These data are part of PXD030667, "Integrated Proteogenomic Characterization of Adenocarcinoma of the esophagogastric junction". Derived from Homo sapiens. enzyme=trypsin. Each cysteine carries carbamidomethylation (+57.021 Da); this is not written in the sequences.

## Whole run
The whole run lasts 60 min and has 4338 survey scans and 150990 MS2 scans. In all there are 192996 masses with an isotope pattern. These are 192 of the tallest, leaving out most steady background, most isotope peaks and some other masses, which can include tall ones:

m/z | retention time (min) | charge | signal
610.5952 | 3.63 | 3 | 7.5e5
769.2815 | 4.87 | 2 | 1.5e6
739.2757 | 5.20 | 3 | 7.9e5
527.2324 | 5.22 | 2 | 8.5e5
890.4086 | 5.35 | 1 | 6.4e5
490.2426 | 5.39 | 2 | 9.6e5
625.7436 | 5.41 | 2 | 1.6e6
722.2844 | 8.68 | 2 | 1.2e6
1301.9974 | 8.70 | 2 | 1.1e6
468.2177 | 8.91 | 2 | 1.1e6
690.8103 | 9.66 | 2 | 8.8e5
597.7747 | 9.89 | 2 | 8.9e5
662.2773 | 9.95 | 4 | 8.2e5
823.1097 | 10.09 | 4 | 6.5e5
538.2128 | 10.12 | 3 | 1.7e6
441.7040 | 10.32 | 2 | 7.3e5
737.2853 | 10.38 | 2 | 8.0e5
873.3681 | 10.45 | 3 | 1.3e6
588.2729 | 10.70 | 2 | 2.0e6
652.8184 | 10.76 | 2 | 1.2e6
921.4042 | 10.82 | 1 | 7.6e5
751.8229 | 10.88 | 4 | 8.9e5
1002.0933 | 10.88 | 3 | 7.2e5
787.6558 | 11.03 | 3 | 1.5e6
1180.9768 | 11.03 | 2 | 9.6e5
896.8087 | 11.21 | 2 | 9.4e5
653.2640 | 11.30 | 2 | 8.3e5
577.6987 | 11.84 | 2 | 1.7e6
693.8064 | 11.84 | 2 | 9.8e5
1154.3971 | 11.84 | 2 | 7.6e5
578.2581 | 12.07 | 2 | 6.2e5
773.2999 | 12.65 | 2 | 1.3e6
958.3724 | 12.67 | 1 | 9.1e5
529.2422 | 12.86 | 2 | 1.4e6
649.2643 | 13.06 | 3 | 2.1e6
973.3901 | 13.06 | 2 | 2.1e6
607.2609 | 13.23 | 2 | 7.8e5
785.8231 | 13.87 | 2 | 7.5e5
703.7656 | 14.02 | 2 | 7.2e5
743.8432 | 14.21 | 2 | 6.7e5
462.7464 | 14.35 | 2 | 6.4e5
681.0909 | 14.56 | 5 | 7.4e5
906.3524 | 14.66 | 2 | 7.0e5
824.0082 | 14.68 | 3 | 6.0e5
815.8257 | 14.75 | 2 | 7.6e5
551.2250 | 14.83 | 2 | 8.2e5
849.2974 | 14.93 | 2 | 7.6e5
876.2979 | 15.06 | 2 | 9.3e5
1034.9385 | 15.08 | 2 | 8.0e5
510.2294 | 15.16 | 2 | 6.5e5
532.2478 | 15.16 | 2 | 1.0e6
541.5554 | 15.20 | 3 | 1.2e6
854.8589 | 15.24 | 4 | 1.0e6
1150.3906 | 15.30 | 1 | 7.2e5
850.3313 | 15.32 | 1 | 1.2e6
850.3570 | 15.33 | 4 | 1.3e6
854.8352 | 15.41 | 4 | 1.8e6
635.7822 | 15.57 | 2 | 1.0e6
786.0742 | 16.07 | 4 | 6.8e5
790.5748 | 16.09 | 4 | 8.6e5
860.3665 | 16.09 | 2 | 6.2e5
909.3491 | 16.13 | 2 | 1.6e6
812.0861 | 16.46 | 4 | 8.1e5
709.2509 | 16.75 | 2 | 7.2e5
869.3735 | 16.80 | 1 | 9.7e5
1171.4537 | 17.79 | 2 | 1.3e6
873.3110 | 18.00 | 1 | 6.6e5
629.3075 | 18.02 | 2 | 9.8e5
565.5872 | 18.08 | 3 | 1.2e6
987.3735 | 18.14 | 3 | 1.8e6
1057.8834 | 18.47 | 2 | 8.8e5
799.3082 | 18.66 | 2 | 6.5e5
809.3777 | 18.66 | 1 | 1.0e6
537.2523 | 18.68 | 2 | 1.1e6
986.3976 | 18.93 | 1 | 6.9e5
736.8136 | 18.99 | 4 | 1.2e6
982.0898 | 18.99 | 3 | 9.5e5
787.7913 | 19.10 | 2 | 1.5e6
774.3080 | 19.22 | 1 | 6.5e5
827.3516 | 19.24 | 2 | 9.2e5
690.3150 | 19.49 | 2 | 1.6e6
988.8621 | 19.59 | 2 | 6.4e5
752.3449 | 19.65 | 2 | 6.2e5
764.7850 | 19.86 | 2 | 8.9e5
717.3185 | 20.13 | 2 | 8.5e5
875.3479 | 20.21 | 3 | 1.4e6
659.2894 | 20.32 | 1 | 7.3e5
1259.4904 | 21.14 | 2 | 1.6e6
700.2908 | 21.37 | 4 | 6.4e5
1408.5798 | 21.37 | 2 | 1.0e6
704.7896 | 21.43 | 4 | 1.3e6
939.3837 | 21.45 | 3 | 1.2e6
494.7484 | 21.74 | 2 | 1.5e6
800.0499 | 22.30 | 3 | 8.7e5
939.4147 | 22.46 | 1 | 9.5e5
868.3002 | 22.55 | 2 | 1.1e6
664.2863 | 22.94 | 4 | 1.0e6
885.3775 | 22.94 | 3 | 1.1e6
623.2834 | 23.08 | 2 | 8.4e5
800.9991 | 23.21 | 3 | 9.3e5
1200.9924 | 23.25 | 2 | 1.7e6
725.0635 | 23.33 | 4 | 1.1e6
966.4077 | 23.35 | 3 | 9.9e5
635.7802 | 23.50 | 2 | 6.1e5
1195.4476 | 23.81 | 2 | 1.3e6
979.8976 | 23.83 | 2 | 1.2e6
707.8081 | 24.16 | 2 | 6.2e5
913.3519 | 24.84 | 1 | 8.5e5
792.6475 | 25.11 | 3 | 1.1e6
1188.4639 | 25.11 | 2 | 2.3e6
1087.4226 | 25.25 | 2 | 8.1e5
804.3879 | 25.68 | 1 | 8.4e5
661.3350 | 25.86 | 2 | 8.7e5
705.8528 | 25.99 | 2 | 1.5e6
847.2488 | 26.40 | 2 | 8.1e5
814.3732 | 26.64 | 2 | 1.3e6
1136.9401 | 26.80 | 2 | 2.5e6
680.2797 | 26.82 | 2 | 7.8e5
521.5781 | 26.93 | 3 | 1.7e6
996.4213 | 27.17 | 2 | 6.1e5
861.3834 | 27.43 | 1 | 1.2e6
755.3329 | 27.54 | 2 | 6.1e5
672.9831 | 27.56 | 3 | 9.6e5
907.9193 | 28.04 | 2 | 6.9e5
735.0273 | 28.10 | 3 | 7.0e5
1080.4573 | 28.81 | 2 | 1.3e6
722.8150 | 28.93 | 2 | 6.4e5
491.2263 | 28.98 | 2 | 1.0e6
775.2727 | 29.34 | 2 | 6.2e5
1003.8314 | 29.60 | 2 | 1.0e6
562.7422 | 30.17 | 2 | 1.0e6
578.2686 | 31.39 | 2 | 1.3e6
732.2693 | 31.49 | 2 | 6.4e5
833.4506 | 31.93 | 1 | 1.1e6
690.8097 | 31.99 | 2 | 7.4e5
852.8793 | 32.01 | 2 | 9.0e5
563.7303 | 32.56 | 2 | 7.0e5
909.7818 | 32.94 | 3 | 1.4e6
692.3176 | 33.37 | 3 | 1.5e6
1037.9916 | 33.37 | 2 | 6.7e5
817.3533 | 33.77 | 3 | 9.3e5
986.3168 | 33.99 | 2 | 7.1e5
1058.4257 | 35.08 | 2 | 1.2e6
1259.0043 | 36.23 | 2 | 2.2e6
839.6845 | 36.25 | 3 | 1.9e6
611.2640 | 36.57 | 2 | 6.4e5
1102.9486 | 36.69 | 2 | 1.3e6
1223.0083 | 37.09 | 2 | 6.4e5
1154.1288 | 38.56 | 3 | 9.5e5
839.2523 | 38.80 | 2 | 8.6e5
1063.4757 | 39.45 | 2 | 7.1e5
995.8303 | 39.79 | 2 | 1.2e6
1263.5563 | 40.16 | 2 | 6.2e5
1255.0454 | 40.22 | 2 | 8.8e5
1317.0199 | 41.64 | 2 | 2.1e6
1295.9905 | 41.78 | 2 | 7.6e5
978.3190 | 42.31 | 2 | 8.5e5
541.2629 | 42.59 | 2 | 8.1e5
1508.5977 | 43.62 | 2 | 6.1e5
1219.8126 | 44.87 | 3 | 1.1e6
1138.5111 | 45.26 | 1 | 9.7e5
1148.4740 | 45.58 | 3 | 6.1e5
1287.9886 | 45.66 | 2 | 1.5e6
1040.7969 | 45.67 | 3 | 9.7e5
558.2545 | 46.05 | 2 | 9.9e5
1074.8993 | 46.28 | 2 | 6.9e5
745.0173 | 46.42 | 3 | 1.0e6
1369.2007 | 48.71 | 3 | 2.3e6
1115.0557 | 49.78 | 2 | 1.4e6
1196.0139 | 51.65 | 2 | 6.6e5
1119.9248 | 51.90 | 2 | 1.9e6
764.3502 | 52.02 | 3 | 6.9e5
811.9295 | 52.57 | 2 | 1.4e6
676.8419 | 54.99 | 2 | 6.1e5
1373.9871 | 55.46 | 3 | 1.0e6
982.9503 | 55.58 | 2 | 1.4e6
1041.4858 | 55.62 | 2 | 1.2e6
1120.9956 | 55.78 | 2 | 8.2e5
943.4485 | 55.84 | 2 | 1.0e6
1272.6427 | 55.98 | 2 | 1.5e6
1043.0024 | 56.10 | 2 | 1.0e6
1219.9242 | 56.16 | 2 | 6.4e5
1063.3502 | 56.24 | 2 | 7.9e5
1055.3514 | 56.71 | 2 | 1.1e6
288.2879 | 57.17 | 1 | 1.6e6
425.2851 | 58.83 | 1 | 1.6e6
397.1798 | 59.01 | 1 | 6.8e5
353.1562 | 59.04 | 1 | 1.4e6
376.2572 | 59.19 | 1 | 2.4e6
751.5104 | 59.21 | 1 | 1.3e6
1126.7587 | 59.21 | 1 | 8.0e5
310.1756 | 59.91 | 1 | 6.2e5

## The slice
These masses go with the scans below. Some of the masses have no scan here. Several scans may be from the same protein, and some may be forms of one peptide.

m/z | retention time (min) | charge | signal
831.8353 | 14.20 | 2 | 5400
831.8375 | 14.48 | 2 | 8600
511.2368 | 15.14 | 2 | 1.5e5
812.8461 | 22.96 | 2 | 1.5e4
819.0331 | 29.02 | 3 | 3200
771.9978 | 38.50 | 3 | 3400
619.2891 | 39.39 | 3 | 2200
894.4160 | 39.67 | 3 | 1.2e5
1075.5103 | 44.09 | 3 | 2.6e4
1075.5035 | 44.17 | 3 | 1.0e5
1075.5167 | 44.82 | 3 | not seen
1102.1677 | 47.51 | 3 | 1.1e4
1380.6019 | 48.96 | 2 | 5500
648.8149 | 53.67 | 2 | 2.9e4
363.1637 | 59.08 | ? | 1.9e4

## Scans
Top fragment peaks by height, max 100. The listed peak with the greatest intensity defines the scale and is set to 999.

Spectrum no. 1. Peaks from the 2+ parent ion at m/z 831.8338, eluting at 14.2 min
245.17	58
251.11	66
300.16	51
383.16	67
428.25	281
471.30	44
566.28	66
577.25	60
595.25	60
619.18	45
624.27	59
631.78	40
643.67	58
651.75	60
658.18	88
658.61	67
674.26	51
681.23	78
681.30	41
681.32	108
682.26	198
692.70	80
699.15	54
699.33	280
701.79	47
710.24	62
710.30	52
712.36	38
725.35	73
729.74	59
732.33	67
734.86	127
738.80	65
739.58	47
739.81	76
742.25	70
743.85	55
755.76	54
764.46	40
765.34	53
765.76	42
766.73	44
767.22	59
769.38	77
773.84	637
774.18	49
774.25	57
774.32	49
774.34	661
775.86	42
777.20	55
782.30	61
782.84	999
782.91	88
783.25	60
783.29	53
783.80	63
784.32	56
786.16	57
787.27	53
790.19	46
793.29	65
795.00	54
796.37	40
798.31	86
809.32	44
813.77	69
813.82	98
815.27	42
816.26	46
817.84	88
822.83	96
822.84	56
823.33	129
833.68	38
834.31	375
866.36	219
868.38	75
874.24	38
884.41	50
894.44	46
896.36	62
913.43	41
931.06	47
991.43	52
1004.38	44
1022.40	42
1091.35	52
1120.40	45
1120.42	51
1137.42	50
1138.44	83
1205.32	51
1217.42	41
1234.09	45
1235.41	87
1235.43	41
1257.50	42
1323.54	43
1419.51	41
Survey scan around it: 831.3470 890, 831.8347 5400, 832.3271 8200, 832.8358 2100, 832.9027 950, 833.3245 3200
Proposed sequence: GEIKDSS(+79.97)PSSS(+79.97)PSPK (40%); GEIKDS(+79.97)SPSSS(+79.97)PSPK (25%); GEIKDSS(+79.97)PSSSPS(+79.97)PK (15%); GEIKDS(+79.97)SPSSSPS(+79.97)PK (5%)
Same sequence; the site is what is uncertain.
Protein: Rab11 family-interacting protein 1 (RAB11FIP1, Q6WKZ4)
Fragment ions under the best match: 300.16 b3; 428.25 b4; 595.25 y5; 682.26 y12++; 699.33 b7-H3PO4; 738.80 y13++; 782.84 prec-H3PO4++; 822.83 prec-H2O++; 823.33 prec-NH3++; 866.36 y8; 1120.40 y10; 1217.42 b11-H2O; 1235.43 b11; 1419.51 b13

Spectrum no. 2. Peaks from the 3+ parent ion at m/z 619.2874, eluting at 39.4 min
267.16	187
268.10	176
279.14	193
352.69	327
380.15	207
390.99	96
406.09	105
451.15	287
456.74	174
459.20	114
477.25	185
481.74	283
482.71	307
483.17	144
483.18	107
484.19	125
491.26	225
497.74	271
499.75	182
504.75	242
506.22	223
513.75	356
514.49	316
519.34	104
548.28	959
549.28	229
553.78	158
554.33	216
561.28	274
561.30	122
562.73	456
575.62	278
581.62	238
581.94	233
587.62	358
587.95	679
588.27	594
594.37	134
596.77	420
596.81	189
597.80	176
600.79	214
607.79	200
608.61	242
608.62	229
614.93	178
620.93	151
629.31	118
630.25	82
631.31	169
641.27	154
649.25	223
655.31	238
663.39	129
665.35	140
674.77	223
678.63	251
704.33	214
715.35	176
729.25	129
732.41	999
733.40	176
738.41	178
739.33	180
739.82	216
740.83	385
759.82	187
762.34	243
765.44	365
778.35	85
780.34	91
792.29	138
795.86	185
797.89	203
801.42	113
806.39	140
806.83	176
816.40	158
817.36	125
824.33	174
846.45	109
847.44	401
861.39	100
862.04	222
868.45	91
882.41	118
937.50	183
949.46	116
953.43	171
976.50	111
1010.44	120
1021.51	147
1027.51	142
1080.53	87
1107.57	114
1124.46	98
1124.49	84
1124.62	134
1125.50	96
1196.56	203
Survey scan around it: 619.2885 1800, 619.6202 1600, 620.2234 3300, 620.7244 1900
Proposed sequence: KHLFS(+79.97)STENLAAGSWK (50%); KHLFSS(+79.97)TENLAAGSWK (40%); KHLFSST(+79.97)ENLAAGSWK (10%)
Same sequence; the site is what is uncertain.
Protein: Rab11 family-interacting protein 1 (RAB11FIP1, Q6WKZ4)
Fragment ions under the best match: 456.74 b8-H3PO4++; 477.25 y4; 513.75 b9-H3PO4++; 548.28 y5; 732.41 y7; 739.33 y13++; 739.82 y13++ M+1; 762.34 b14++; 780.34 b6; 795.86 y14++; 806.39 b15-H3PO4++; 846.45 y8; 1010.44 b8; 1124.49 b9; 1125.50 b9 M+1

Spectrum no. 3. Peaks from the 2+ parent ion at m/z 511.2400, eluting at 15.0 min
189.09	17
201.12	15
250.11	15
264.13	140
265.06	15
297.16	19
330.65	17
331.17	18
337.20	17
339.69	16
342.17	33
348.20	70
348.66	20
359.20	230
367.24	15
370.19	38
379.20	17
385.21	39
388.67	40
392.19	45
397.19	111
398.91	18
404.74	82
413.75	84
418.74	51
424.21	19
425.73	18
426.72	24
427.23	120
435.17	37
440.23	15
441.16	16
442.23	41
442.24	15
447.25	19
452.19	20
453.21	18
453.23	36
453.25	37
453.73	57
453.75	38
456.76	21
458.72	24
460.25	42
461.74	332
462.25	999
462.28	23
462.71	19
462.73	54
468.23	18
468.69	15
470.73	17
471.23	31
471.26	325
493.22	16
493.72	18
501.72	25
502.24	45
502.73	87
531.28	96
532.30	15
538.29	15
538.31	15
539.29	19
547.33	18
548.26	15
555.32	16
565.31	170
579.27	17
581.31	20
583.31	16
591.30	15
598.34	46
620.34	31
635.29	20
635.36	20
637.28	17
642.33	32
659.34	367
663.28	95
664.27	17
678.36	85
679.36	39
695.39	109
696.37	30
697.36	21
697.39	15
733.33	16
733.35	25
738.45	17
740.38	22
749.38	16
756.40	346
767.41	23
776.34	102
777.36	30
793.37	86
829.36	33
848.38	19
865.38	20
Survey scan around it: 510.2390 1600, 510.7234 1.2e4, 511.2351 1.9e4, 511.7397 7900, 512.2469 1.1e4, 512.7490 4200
Proposed sequence: VT(+79.97)PSTPSPR (35%); VTPST(+79.97)PSPR (30%)
Same sequence; the site is what is uncertain.
Protein: Runt-related transcription factor 3 (RUNX3, Q13761), if the peptide is right
Fragment ions under the best match: 342.17 y3-NH3; 359.20 y3; 462.25 prec-H3PO4++; 502.24 prec-H2O++; 502.73 prec-NH3++; 539.29 y5-H2O; 565.31 b6-H3PO4; 663.28 b6; 749.38 b8-H3PO4; 829.36 b8-H2O

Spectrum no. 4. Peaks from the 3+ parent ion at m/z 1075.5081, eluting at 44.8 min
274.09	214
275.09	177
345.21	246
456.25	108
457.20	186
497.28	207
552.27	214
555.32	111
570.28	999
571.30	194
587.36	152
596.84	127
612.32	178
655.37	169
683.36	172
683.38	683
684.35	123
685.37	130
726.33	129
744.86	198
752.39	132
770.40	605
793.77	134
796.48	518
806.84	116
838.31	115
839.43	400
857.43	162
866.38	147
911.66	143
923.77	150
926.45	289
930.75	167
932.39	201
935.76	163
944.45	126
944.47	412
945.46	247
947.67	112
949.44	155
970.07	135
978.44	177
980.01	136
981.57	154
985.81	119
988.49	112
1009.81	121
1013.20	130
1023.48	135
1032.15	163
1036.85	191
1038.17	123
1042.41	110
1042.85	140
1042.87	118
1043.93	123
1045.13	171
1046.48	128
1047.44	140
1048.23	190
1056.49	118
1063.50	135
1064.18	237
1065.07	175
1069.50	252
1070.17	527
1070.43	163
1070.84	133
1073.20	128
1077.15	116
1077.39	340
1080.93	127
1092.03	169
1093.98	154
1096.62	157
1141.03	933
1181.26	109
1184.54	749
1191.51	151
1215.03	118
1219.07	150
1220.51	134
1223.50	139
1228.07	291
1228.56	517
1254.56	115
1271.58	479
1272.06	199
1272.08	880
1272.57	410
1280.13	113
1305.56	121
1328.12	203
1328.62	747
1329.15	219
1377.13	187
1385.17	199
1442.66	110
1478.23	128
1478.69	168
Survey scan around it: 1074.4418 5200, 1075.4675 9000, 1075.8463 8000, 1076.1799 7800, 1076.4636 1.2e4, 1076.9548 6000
Proposed sequence: GAAAADLLSSSPESQHGGTQS(+79.97)PGGGQPLLQPTK (75%); GAAAADLLSSSPESQHGGT(+79.97)QSPGGGQPLLQPTK (10%)
Same sequence; the site is what is uncertain.
Protein: Tyrosine-protein phosphatase non-receptor type 23 (PTPN23, Q9H3S7)
Fragment ions under the best match: 345.21 y3; 456.25 y4-NH3; 457.20 b6; 552.27 b7-H2O; 570.28 b7; 596.84 y12++; 683.38 b8; 752.39 b9-H2O; 770.40 b9; 796.48 y7; 839.43 b10-H2O; 857.43 b10; 926.45 b11-H2O; 944.47 b11; 981.57 y9; 1042.85 prec-H3PO4+++; 1069.50 prec-H2O+++; 1092.03 y22-H3PO4++; 1093.98 b23++; 1141.03 y22++; 1184.54 y23++; 1215.03 b26++; 1219.07 y24-H2O++; 1228.07 y24++; 1228.56 y24++ M+1; 1254.56 b27-H2O++; 1271.58 y25++; 1272.08 y25++ M+1; 1328.12 y26++

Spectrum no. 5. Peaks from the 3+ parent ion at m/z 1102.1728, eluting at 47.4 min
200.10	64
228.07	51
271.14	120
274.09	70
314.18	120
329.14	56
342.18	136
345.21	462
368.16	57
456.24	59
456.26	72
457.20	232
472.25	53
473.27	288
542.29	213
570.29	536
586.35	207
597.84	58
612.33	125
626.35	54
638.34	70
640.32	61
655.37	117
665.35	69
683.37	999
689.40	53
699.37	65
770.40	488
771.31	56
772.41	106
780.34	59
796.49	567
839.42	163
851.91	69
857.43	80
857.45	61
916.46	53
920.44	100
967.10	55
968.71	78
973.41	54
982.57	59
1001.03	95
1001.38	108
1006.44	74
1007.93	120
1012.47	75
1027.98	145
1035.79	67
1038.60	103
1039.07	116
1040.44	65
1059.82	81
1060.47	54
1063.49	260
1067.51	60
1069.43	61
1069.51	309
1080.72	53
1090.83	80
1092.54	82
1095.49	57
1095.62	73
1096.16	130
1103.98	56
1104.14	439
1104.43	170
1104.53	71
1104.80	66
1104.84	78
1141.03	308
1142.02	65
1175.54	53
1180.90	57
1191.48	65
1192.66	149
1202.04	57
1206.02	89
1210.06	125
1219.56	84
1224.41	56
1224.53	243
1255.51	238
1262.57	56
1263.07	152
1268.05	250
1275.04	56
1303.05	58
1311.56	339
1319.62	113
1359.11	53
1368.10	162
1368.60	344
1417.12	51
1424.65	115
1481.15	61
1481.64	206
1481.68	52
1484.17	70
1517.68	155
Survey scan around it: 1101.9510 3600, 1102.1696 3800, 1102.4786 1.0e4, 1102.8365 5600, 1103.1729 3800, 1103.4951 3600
Proposed sequence: GAAAADLLSSS(+79.97)PESQHGGTQS(+79.97)PGGGQPLLQPTK (90%); GAAAADLLSSS(+79.97)PESQHGGT(+79.97)QSPGGGQPLLQPTK (5%)
Same sequence; the site is what is uncertain.
Protein: Tyrosine-protein phosphatase non-receptor type 23 (PTPN23, Q9H3S7)
Fragment ions under the best match: 200.10 b3; 271.14 b4; 314.18 a5; 329.14 int AAAD; 342.18 b5; 345.21 y3; 456.24 y4-NH3; 457.20 b6; 473.27 y4; 542.29 a7; 570.29 b7; 586.35 y5; 665.35 b8-H2O; 683.37 b8; 770.40 b9; 796.49 y7; 839.42 b10-H2O; 851.91 y17++; 857.43 b10; 920.44 y18++; 973.41 b20++; 1007.93 b21-H3PO4++; 1027.98 y20++; 1038.60 y10; 1069.51 prec-H3PO4+++; 1095.62 y11; 1096.16 prec-H2O+++; 1141.03 y22++; 1175.54 y23-H3PO4++; 1192.66 y12; 1206.02 b26-H3PO4++; 1224.53 y23++; 1262.57 y25-H3PO4++; 1263.07 y25-H3PO4++ M+1; 1268.05 y24++; 1303.05 y25-NH3++; 1311.56 y25++; 1359.11 y26-H2O++; 1368.10 y26++; 1368.60 y26++ M+1; 1424.65 y27++; 1517.68 y29++

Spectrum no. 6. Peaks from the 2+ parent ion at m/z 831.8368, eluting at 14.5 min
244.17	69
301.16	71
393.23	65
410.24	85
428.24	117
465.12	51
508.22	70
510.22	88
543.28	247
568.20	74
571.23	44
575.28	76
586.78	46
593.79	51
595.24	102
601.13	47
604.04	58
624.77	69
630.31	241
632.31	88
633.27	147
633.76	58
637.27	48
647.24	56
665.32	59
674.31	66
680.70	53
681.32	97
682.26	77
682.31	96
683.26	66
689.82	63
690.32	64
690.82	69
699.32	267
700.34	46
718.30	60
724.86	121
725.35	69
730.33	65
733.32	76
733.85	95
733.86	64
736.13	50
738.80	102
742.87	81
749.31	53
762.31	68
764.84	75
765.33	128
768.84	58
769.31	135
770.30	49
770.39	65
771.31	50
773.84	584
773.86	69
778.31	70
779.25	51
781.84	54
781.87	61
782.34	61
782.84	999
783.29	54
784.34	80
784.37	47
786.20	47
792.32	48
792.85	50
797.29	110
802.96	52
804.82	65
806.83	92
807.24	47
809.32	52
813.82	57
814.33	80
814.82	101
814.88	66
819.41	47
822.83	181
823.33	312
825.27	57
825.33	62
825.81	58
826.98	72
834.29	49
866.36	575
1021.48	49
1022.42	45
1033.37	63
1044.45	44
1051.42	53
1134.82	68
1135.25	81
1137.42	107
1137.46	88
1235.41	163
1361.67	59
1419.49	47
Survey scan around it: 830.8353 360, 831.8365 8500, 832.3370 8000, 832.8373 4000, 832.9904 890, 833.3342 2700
Proposed sequence: GEIKDSS(+79.97)PSSSPS(+79.97)PK (55%); GEIKDSS(+79.97)PSSS(+79.97)PSPK (40%)
Same sequence; the site is what is uncertain.
Protein: Rab11 family-interacting protein 1 (RAB11FIP1, Q6WKZ4)
Fragment ions under the best match: 244.17 y2; 410.24 b4-H2O; 428.24 b4; 508.22 y4; 543.28 b5; 595.24 y5; 630.31 b6; 633.27 y12-H3PO4++; 682.26 y12++; 689.82 y13-H3PO4++; 690.32 y13-H3PO4++ M+1; 690.82 y13-H3PO4++ M+2; 699.32 b7-H3PO4; 738.80 y13++; 769.31 y7; 782.84 prec-H3PO4++; 797.29 b7; 822.83 prec-H2O++; 823.33 prec-NH3++; 866.36 y8; 1022.42 y10-H3PO4; 1033.37 y9; 1051.42 b10-NH3; 1137.46 b11-H2O; 1235.41 y11; 1419.49 b13

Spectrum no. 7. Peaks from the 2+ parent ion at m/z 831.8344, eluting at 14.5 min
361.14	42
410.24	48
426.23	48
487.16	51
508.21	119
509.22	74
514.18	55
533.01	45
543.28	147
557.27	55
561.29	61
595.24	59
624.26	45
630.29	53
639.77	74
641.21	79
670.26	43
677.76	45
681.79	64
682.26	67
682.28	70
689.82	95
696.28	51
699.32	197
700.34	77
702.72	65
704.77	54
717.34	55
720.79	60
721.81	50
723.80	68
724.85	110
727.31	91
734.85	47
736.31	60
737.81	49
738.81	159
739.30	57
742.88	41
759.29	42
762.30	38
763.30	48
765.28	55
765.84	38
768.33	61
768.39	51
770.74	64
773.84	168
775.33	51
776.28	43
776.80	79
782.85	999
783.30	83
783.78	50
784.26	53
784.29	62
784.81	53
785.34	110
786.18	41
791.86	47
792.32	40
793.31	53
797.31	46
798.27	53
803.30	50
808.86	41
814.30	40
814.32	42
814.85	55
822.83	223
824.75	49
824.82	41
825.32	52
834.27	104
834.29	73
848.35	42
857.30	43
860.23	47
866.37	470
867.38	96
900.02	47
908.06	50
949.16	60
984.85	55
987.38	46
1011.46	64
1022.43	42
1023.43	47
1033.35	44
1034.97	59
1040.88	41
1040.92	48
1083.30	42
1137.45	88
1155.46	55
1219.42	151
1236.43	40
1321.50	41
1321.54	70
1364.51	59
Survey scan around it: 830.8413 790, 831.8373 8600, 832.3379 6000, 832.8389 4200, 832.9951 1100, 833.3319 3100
Proposed sequence: GEIKDSS(+79.97)PSSSPS(+79.97)PK (80%); GEIKDS(+79.97)SPSSSPS(+79.97)PK (5%); GEIKDSS(+79.97)PSSS(+79.97)PSPK (5%)
Same sequence; the site is what is uncertain.
Protein: Rab11 family-interacting protein 1 (RAB11FIP1, Q6WKZ4)
Fragment ions under the best match: 410.24 b4-H2O; 508.21 y4; 543.28 b5; 595.24 y5; 682.26 y12++; 682.28 y6; 689.82 y13-H3PO4++; 699.32 b7-H3PO4; 738.81 y13++; 768.39 y8-H3PO4; 782.85 prec-H3PO4++; 797.31 b7; 822.83 prec-H2O++; 848.35 y8-H2O; 866.37 y8; 1022.43 y10-H3PO4; 1033.35 y9; 1137.45 b11-H2O; 1155.46 b11; 1321.54 b13-H3PO4

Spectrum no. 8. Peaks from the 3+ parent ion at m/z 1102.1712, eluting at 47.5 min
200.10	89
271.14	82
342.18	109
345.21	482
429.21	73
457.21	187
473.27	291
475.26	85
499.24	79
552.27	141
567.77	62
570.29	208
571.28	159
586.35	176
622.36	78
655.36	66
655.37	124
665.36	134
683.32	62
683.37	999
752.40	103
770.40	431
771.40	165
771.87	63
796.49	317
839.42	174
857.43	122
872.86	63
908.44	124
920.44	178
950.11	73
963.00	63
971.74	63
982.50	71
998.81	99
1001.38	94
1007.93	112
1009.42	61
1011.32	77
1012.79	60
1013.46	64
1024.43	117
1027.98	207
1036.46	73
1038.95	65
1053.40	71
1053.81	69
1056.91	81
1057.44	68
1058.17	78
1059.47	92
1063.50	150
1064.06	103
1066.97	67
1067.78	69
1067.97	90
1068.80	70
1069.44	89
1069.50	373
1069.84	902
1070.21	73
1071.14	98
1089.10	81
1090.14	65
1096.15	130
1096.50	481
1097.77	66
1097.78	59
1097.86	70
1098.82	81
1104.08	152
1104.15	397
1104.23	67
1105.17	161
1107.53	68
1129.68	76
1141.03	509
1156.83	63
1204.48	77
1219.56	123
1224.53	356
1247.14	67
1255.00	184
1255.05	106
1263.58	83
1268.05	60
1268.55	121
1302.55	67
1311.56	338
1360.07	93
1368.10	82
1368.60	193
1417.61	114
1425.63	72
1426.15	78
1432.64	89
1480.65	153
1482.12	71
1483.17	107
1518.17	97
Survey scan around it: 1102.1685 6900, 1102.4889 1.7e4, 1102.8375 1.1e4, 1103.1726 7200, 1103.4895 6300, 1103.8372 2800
Same precursor as scan 5 and at about the same time. The peaks in common include that scan's y7, y18++, y20++, y22++, y23++, y24++, y25++ and y26++.
Proposed sequence: GAAAADLLSSS(+79.97)PESQHGGTQS(+79.97)PGGGQPLLQPTK (80%); GAAAADLLSSS(+79.97)PESQHGGT(+79.97)QSPGGGQPLLQPTK (10%)
Same sequence; the site is what is uncertain.
Protein: Tyrosine-protein phosphatase non-receptor type 23 (PTPN23, Q9H3S7)
Fragment ions under the best match: 200.10 b3; 271.14 b4; 342.18 b5; 345.21 y3; 457.21 b6; 473.27 y4; 552.27 b7-H2O; 570.29 b7; 586.35 y5; 655.37 a8; 665.36 b8-H2O; 683.37 b8; 752.40 b9-H2O; 770.40 b9; 796.49 y7; 839.42 b10-H2O; 857.43 b10; 920.44 y18++; 1007.93 b21-H3PO4++; 1024.43 b11; 1027.98 y20++; 1056.91 b21++; 1059.47 y31+++; 1069.50 prec-H3PO4+++; 1069.84 prec-H3PO4+++ M+1; 1096.15 prec-H2O+++; 1096.50 prec-NH3+++; 1141.03 y22++; 1224.53 y23++; 1255.00 b26++; 1268.05 y24++; 1268.55 y24++ M+1; 1302.55 y25-H2O++; 1311.56 y25++; 1360.07 b28++; 1368.10 y26++; 1368.60 y26++ M+1; 1480.65 b30++

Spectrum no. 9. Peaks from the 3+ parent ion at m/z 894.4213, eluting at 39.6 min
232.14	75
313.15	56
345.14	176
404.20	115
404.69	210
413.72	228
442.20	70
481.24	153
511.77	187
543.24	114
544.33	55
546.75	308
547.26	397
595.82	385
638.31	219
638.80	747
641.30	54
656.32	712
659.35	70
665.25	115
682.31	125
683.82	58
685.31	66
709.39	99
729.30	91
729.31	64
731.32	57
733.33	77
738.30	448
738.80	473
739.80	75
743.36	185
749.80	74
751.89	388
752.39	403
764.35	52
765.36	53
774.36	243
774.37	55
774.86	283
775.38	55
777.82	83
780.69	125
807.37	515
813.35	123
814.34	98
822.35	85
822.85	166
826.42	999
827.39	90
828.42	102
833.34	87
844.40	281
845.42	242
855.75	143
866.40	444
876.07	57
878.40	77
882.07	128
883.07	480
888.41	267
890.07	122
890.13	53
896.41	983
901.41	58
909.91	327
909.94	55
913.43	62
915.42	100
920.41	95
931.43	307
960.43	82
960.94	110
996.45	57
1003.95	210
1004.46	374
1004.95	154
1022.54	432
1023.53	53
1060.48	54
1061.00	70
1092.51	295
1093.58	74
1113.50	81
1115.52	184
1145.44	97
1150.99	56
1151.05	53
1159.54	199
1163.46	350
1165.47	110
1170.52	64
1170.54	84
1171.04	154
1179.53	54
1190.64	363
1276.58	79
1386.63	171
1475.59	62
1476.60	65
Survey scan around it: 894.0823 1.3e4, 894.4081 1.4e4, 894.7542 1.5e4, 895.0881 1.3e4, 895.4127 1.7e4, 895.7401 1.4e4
Proposed sequence: DSGSDTASAIIPSTTPSVDSDDESVVK isolated at M+1 (40%)
Protein: Rab11 family-interacting protein 1 (RAB11FIP1, Q6WKZ4), if the peptide is right
Fragment ions: 546.75 y10++; 547.26 y10++ M+1; 638.80 y12++; 731.32 y14-NH3++; 774.36 y7-NH3; 878.40 y8; 888.41 prec-NH3+++; 1092.51 y10; 1115.52 b12; 1179.53 y11; 1276.58 y12; 1386.63 b15-H2O

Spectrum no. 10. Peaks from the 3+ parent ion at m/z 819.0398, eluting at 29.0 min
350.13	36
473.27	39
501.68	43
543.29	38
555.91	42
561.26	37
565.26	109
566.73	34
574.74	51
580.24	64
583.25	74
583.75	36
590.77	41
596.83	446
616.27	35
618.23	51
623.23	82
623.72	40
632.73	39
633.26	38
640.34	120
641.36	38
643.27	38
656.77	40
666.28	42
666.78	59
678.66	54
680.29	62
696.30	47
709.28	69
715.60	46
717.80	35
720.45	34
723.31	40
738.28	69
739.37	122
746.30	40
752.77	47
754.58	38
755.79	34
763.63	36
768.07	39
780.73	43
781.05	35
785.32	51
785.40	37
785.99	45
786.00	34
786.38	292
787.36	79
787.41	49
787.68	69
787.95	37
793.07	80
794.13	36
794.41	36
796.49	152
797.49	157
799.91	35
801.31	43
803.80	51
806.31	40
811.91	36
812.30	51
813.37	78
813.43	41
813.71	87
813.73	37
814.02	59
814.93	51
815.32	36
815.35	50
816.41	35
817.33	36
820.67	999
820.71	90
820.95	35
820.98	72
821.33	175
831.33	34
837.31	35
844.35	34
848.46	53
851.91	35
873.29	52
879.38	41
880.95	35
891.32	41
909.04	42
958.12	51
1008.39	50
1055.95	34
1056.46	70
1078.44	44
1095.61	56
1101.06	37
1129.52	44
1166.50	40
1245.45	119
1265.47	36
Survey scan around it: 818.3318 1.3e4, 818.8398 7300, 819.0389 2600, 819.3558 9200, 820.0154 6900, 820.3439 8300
Proposed sequence: S(+79.97)SPESQHGGTQSPGGGQPLLQPTK (25%); SS(+79.97)PESQHGGTQSPGGGQPLLQPTK (15%); SSPESQHGGT(+79.97)QSPGGGQPLLQPTK (10%); SSPESQHGGTQS(+79.97)PGGGQPLLQPTK (5%)
Same sequence; the site is what is uncertain.
Protein: Tyrosine-protein phosphatase non-receptor type 23 (PTPN23, Q9H3S7), if the peptide is right
Fragment ions under the best match: 473.27 y4; 583.25 b12-H3PO4++; 596.83 y12++; 623.23 b12-H2O++; 623.72 b12-NH3++; 640.34 y13++; 709.28 b14++; 786.38 prec-H3PO4+++; 796.49 y7; 797.49 y7 M+1; 811.91 y17++; 813.37 prec-NH3+++; 821.33 b17-H2O++; 873.29 b8-NH3; 1055.95 b21++; 1056.46 b21++ M+1; 1078.44 b11-H3PO4; 1095.61 y11; 1101.06 y22++; 1245.45 b12-H2O

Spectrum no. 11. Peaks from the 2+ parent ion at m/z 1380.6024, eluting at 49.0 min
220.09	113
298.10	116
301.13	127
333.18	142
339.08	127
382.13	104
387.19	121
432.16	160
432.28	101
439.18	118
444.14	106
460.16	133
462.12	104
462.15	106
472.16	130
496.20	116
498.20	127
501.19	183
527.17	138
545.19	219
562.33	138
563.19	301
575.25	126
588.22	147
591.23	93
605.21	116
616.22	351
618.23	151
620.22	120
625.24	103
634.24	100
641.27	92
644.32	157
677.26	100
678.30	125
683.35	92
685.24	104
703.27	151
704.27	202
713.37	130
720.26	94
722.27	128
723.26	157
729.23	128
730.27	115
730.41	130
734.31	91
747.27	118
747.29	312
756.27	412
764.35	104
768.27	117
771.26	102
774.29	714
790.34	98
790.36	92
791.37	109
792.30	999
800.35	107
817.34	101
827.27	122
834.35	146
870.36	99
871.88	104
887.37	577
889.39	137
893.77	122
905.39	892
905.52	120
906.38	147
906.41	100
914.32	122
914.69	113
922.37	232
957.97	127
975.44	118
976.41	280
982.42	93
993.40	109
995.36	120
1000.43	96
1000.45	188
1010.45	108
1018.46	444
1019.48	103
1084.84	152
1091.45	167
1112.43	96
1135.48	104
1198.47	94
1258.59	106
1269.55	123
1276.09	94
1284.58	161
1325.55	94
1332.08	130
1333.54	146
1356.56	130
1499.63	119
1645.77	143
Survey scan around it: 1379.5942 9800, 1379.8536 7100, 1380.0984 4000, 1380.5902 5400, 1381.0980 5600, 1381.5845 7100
Proposed sequence: DSGSDTASAIIPSTTPSVDS(+79.97)DDESVVK (75%); DSGSDTASAIIPSTTPS(+79.97)VDSDDESVVK (10%)
Same sequence; the site is what is uncertain.
Protein: Rab11 family-interacting protein 1 (RAB11FIP1, Q6WKZ4)
Fragment ions under the best match: 387.19 int PSTT; 432.28 y4; 444.14 b5-H2O; 462.15 b5; 545.19 b6-H2O; 563.19 b6; 616.22 b7-H2O; 634.24 b7; 703.27 b8-H2O; 774.29 b9-H2O; 791.37 y7; 792.30 b9; 871.88 y16++; 887.37 b10-H2O; 905.39 b10; 975.44 y9-H3PO4; 1000.45 b11-H2O; 1018.46 b11; 1258.59 y12-H3PO4; 1356.56 y12

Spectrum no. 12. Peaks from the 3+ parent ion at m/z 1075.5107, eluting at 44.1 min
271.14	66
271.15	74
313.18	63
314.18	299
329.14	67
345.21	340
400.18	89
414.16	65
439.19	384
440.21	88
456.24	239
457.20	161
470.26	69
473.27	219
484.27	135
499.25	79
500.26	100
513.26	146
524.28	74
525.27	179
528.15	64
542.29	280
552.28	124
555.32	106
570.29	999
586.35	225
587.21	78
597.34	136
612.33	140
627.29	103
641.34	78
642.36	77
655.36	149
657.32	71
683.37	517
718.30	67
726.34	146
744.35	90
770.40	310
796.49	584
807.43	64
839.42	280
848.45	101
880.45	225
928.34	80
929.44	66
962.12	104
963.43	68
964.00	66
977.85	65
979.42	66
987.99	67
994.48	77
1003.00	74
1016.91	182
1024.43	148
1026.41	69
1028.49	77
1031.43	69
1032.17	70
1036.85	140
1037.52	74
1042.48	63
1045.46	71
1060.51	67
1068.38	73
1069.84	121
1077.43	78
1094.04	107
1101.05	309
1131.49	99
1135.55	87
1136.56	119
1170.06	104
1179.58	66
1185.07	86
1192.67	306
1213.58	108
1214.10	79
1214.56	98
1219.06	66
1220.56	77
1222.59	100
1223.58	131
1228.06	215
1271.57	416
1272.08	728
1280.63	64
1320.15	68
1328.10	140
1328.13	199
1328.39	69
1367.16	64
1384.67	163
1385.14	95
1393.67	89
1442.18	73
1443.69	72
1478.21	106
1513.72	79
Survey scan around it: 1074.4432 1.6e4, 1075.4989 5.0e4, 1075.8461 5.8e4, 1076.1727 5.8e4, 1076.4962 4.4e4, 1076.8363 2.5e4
Relative to scan 5, the neutral mass is about 79.99 Da lighter. Recurring here: that scan's b7, b8, b9, y3, y4, y5, y7 and y12. Shifted by that mass, divided by the ion's charge: that scan's y18++ to 880.45, y20++ to 987.99, y22++ to 1101.05, y24++ to 1228.06, y25++ to 1271.57.
Proposed sequence: GAAAADLLSSS(+79.97)PESQHGGTQSPGGGQPLLQPTK (95%)
Protein: Tyrosine-protein phosphatase non-receptor type 23 (PTPN23, Q9H3S7)
Fragment ions: 271.14 b4; 345.21 y3; 439.19 b6-H2O; 456.24 y4-NH3; 457.20 b6; 473.27 y4; 542.29 a7; 552.28 b7-H2O; 570.29 b7; 586.35 y5; 683.37 b8; 770.40 b9; 796.49 y7; 839.42 b10-H2O; 880.45 y18++; 987.99 y20++; 1024.43 b11; 1069.84 prec-NH3+++; 1101.05 y22++; 1135.55 y23-H3PO4++; 1192.67 y12; 1214.56 b27-H3PO4++; 1219.06 y24-H2O++; 1222.59 y25-H3PO4++; 1228.06 y24++; 1271.57 y25++; 1272.08 y25++ M+1; 1328.13 y26++; 1384.67 y27++; 1442.18 y28++

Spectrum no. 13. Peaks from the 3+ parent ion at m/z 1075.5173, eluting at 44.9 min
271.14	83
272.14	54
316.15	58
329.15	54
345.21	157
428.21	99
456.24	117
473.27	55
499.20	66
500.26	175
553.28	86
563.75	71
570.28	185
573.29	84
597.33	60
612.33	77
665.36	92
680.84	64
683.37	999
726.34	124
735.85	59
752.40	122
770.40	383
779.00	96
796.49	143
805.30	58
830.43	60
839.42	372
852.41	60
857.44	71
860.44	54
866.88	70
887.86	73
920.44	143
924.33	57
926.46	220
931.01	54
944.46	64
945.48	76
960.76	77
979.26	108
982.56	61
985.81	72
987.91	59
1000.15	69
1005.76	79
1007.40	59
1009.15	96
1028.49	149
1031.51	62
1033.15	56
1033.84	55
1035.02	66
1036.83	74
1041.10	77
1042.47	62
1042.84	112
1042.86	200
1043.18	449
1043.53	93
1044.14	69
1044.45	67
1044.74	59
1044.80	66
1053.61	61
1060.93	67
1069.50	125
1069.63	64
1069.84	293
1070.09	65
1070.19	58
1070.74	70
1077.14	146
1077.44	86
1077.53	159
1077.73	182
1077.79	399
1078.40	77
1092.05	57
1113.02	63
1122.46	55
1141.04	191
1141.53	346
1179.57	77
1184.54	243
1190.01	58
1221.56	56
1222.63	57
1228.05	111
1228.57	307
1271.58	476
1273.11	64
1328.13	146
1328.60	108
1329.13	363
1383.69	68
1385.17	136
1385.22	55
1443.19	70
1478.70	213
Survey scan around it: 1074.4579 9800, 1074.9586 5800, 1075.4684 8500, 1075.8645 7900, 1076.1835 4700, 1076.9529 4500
The same precursor as scan 12. A modification may sit on another residue here, which would move the fragments between the two sites. Recurring here: scan 12's b8, b9, y3, y4, y7, y24++, y25++ and y26++.
Proposed sequence: GAAAADLLSSSPESQHGGTQS(+79.97)PGGGQPLLQPTK (85%)
Protein: Tyrosine-protein phosphatase non-receptor type 23 (PTPN23, Q9H3S7)
Fragment ions: 271.14 b4; 345.21 y3; 456.24 y4-NH3; 473.27 y4; 570.28 b7; 665.36 b8-H2O; 683.37 b8; 735.85 y14-NH3++; 752.40 b9-H2O; 770.40 b9; 796.49 y7; 839.42 b10-H2O; 857.44 b10; 920.44 y18++; 926.46 b11-H2O; 944.46 b11; 1009.15 y30+++; 1042.86 prec-H3PO4+++; 1043.53 y21-H3PO4++; 1069.50 prec-H2O+++; 1069.84 prec-NH3+++; 1092.05 y22-H3PO4++; 1141.04 y22++; 1184.54 y23++; 1228.05 y24++; 1271.58 y25++; 1328.13 y26++

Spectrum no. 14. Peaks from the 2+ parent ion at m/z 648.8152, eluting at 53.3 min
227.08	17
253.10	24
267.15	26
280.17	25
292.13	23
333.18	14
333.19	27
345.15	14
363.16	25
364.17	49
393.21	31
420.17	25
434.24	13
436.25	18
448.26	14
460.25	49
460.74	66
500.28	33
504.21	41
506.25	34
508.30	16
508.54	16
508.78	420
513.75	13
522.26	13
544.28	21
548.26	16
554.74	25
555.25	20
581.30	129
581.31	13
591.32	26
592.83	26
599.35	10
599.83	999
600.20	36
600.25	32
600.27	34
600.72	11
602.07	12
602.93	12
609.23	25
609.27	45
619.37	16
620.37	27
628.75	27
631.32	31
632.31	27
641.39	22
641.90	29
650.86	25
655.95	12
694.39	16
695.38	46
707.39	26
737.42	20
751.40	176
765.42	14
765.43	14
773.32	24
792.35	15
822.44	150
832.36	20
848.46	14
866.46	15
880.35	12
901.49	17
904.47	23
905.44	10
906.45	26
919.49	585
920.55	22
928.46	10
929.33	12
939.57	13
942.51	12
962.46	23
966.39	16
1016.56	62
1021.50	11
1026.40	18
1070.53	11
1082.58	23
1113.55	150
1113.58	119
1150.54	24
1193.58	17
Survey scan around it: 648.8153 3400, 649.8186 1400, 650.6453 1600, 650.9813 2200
Proposed sequence: LS(+79.97)PPAGLFTSAR (99%)
Protein: Signal transducer and activator of transcription 5A (STAT5A, P42229)
Fragment ions: 280.17 b3-H3PO4; 333.19 y3; 434.24 y4; 448.26 b5-H3PO4; 460.25 y9++; 508.78 y10++; 581.31 y5; 599.83 prec-H3PO4++; 694.39 y6; 751.40 y7; 765.43 b8-H3PO4; 822.44 y8; 866.46 b9-H3PO4; 901.49 y9-H2O; 919.49 y9; 1016.56 y10

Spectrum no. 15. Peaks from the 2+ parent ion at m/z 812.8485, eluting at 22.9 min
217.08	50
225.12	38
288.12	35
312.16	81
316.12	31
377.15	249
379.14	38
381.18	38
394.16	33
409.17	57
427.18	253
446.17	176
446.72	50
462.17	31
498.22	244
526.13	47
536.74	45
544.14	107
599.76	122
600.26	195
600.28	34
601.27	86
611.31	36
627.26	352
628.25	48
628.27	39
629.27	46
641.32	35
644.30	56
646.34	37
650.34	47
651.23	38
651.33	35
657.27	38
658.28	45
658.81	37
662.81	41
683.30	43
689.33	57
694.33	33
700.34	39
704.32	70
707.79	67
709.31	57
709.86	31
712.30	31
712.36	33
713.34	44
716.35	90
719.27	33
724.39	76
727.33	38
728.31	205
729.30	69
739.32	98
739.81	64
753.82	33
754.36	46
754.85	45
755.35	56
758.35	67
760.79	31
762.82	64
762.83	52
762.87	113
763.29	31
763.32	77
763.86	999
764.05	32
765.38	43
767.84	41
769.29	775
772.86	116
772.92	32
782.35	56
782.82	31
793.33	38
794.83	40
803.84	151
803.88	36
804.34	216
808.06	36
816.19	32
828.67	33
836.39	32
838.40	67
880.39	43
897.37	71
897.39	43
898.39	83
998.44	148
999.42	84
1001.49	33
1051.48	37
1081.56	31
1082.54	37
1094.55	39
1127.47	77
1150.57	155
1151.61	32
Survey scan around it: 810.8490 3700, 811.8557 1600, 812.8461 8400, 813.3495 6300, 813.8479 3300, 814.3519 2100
Proposed sequence: (-17.03)-QVTDAETKPKS(+79.97)PCT (99%)
Protein: Mitotic checkpoint protein BUB3 (BUB3, O43684)
Fragment ions: 312.16 b3; 316.12 int DAE; 377.15 y3; 409.17 b4-H2O; 427.18 b4; 446.17 y4-H3PO4; 498.22 b5; 526.13 y4-H2O; 544.14 y4; 599.76 y10++; 627.26 b6; 657.27 y11++; 658.81 y12-H3PO4++; 704.32 b13-H3PO4++; 707.79 y12++; 728.31 b7; 763.86 prec-H3PO4++; 769.29 y6; 803.84 prec-H2O++; 804.34 prec-NH3++; 838.40 b8-H2O; 897.39 y7; 998.44 y8; 1081.56 b10; 1127.47 y9; 1150.57 b11-H3PO4

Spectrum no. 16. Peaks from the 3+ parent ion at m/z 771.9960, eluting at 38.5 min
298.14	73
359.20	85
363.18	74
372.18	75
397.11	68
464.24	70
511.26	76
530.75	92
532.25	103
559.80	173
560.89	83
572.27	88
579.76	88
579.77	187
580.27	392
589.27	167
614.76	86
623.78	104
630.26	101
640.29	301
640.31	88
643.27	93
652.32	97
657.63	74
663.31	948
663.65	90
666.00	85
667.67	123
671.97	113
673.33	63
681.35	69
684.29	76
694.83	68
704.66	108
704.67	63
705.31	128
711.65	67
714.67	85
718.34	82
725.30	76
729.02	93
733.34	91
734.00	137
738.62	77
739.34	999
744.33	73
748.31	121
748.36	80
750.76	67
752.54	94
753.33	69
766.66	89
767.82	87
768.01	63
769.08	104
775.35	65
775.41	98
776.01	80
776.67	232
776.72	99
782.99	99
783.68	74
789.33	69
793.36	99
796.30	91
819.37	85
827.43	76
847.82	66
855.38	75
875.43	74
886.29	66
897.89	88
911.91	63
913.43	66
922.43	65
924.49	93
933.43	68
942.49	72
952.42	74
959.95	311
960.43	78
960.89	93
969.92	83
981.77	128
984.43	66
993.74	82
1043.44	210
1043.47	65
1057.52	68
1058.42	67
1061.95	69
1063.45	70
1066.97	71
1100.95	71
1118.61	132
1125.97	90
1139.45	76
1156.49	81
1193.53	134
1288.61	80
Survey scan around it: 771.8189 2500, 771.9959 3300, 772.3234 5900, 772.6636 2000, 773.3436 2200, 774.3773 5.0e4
Proposed sequence: DLS(+79.97)PPDNHLSPQNDDALETR (85%)
Protein: E3 ubiquitin-protein ligase TRIM37 (TRIM37, O94972)
Fragment ions: 298.14 b3-H3PO4; 579.77 y10++; 614.76 y11-NH3++; 739.34 prec-H3PO4+++; 748.31 b13++; 748.36 y13++; 819.37 y7; 933.43 y8; 959.95 y17++; 1043.44 y18++; 1043.47 y9-H2O; 1061.95 b19-NH3++; 1139.45 b10-NH3; 1156.49 b10

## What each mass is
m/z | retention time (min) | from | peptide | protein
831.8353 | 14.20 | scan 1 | GEIKDSS(+79.97)PSSS(+79.97)PSPK (site uncertain) | RAB11FIP1
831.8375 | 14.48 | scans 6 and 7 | GEIKDSS(+79.97)PSSSPS(+79.97)PK (site uncertain) | RAB11FIP1
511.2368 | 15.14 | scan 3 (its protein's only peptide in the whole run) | VT(+79.97)PSTPSPR (only a guess) | RUNX3, if the peptide is right (rests on one peptide)
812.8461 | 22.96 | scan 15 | (-17.03)-QVTDAETKPKS(+79.97)PCT | BUB3
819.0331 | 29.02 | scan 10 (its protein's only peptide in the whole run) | S(+79.97)SPESQHGGTQSPGGGQPLLQPTK (only a guess) | PTPN23, if the peptide is right (rests on one peptide)
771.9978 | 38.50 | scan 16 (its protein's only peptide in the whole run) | DLS(+79.97)PPDNHLSPQNDDALETR | TRIM37 (rests on one peptide)
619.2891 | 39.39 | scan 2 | KHLFS(+79.97)STENLAAGSWK (site uncertain) | RAB11FIP1
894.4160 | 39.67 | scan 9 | DSGSDTASAIIPSTTPSVDSDDESVVK isolated at M+1 (only a guess) | RAB11FIP1, if the peptide is right
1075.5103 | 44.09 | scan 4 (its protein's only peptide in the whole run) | GAAAADLLSSSPESQHGGTQS(+79.97)PGGGQPLLQPTK (site uncertain) | PTPN23 (rests on one peptide)
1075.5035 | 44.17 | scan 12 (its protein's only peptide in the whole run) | GAAAADLLSSS(+79.97)PESQHGGTQSPGGGQPLLQPTK | PTPN23 (rests on one peptide)
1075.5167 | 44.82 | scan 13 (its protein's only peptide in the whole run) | GAAAADLLSSSPESQHGGTQS(+79.97)PGGGQPLLQPTK | PTPN23 (rests on one peptide)
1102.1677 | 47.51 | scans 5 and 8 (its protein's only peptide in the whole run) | GAAAADLLSSS(+79.97)PESQHGGTQS(+79.97)PGGGQPLLQPTK (site uncertain) | PTPN23 (rests on one peptide)
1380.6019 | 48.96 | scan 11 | DSGSDTASAIIPSTTPSVDS(+79.97)DDESVVK (site uncertain) | RAB11FIP1
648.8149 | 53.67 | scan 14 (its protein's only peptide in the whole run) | LS(+79.97)PPAGLFTSAR | STAT5A (rests on one peptide)
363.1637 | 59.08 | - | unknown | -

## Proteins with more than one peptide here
- Scans 1, 2, 6, 7 and 11: 3 peptides of Rab11 family-interacting protein 1 (RAB11FIP1, Q6WKZ4). These scans cover residues 183-209, 333-347 and 352-367 of its 1283 residues. Scan 9 may belong here too.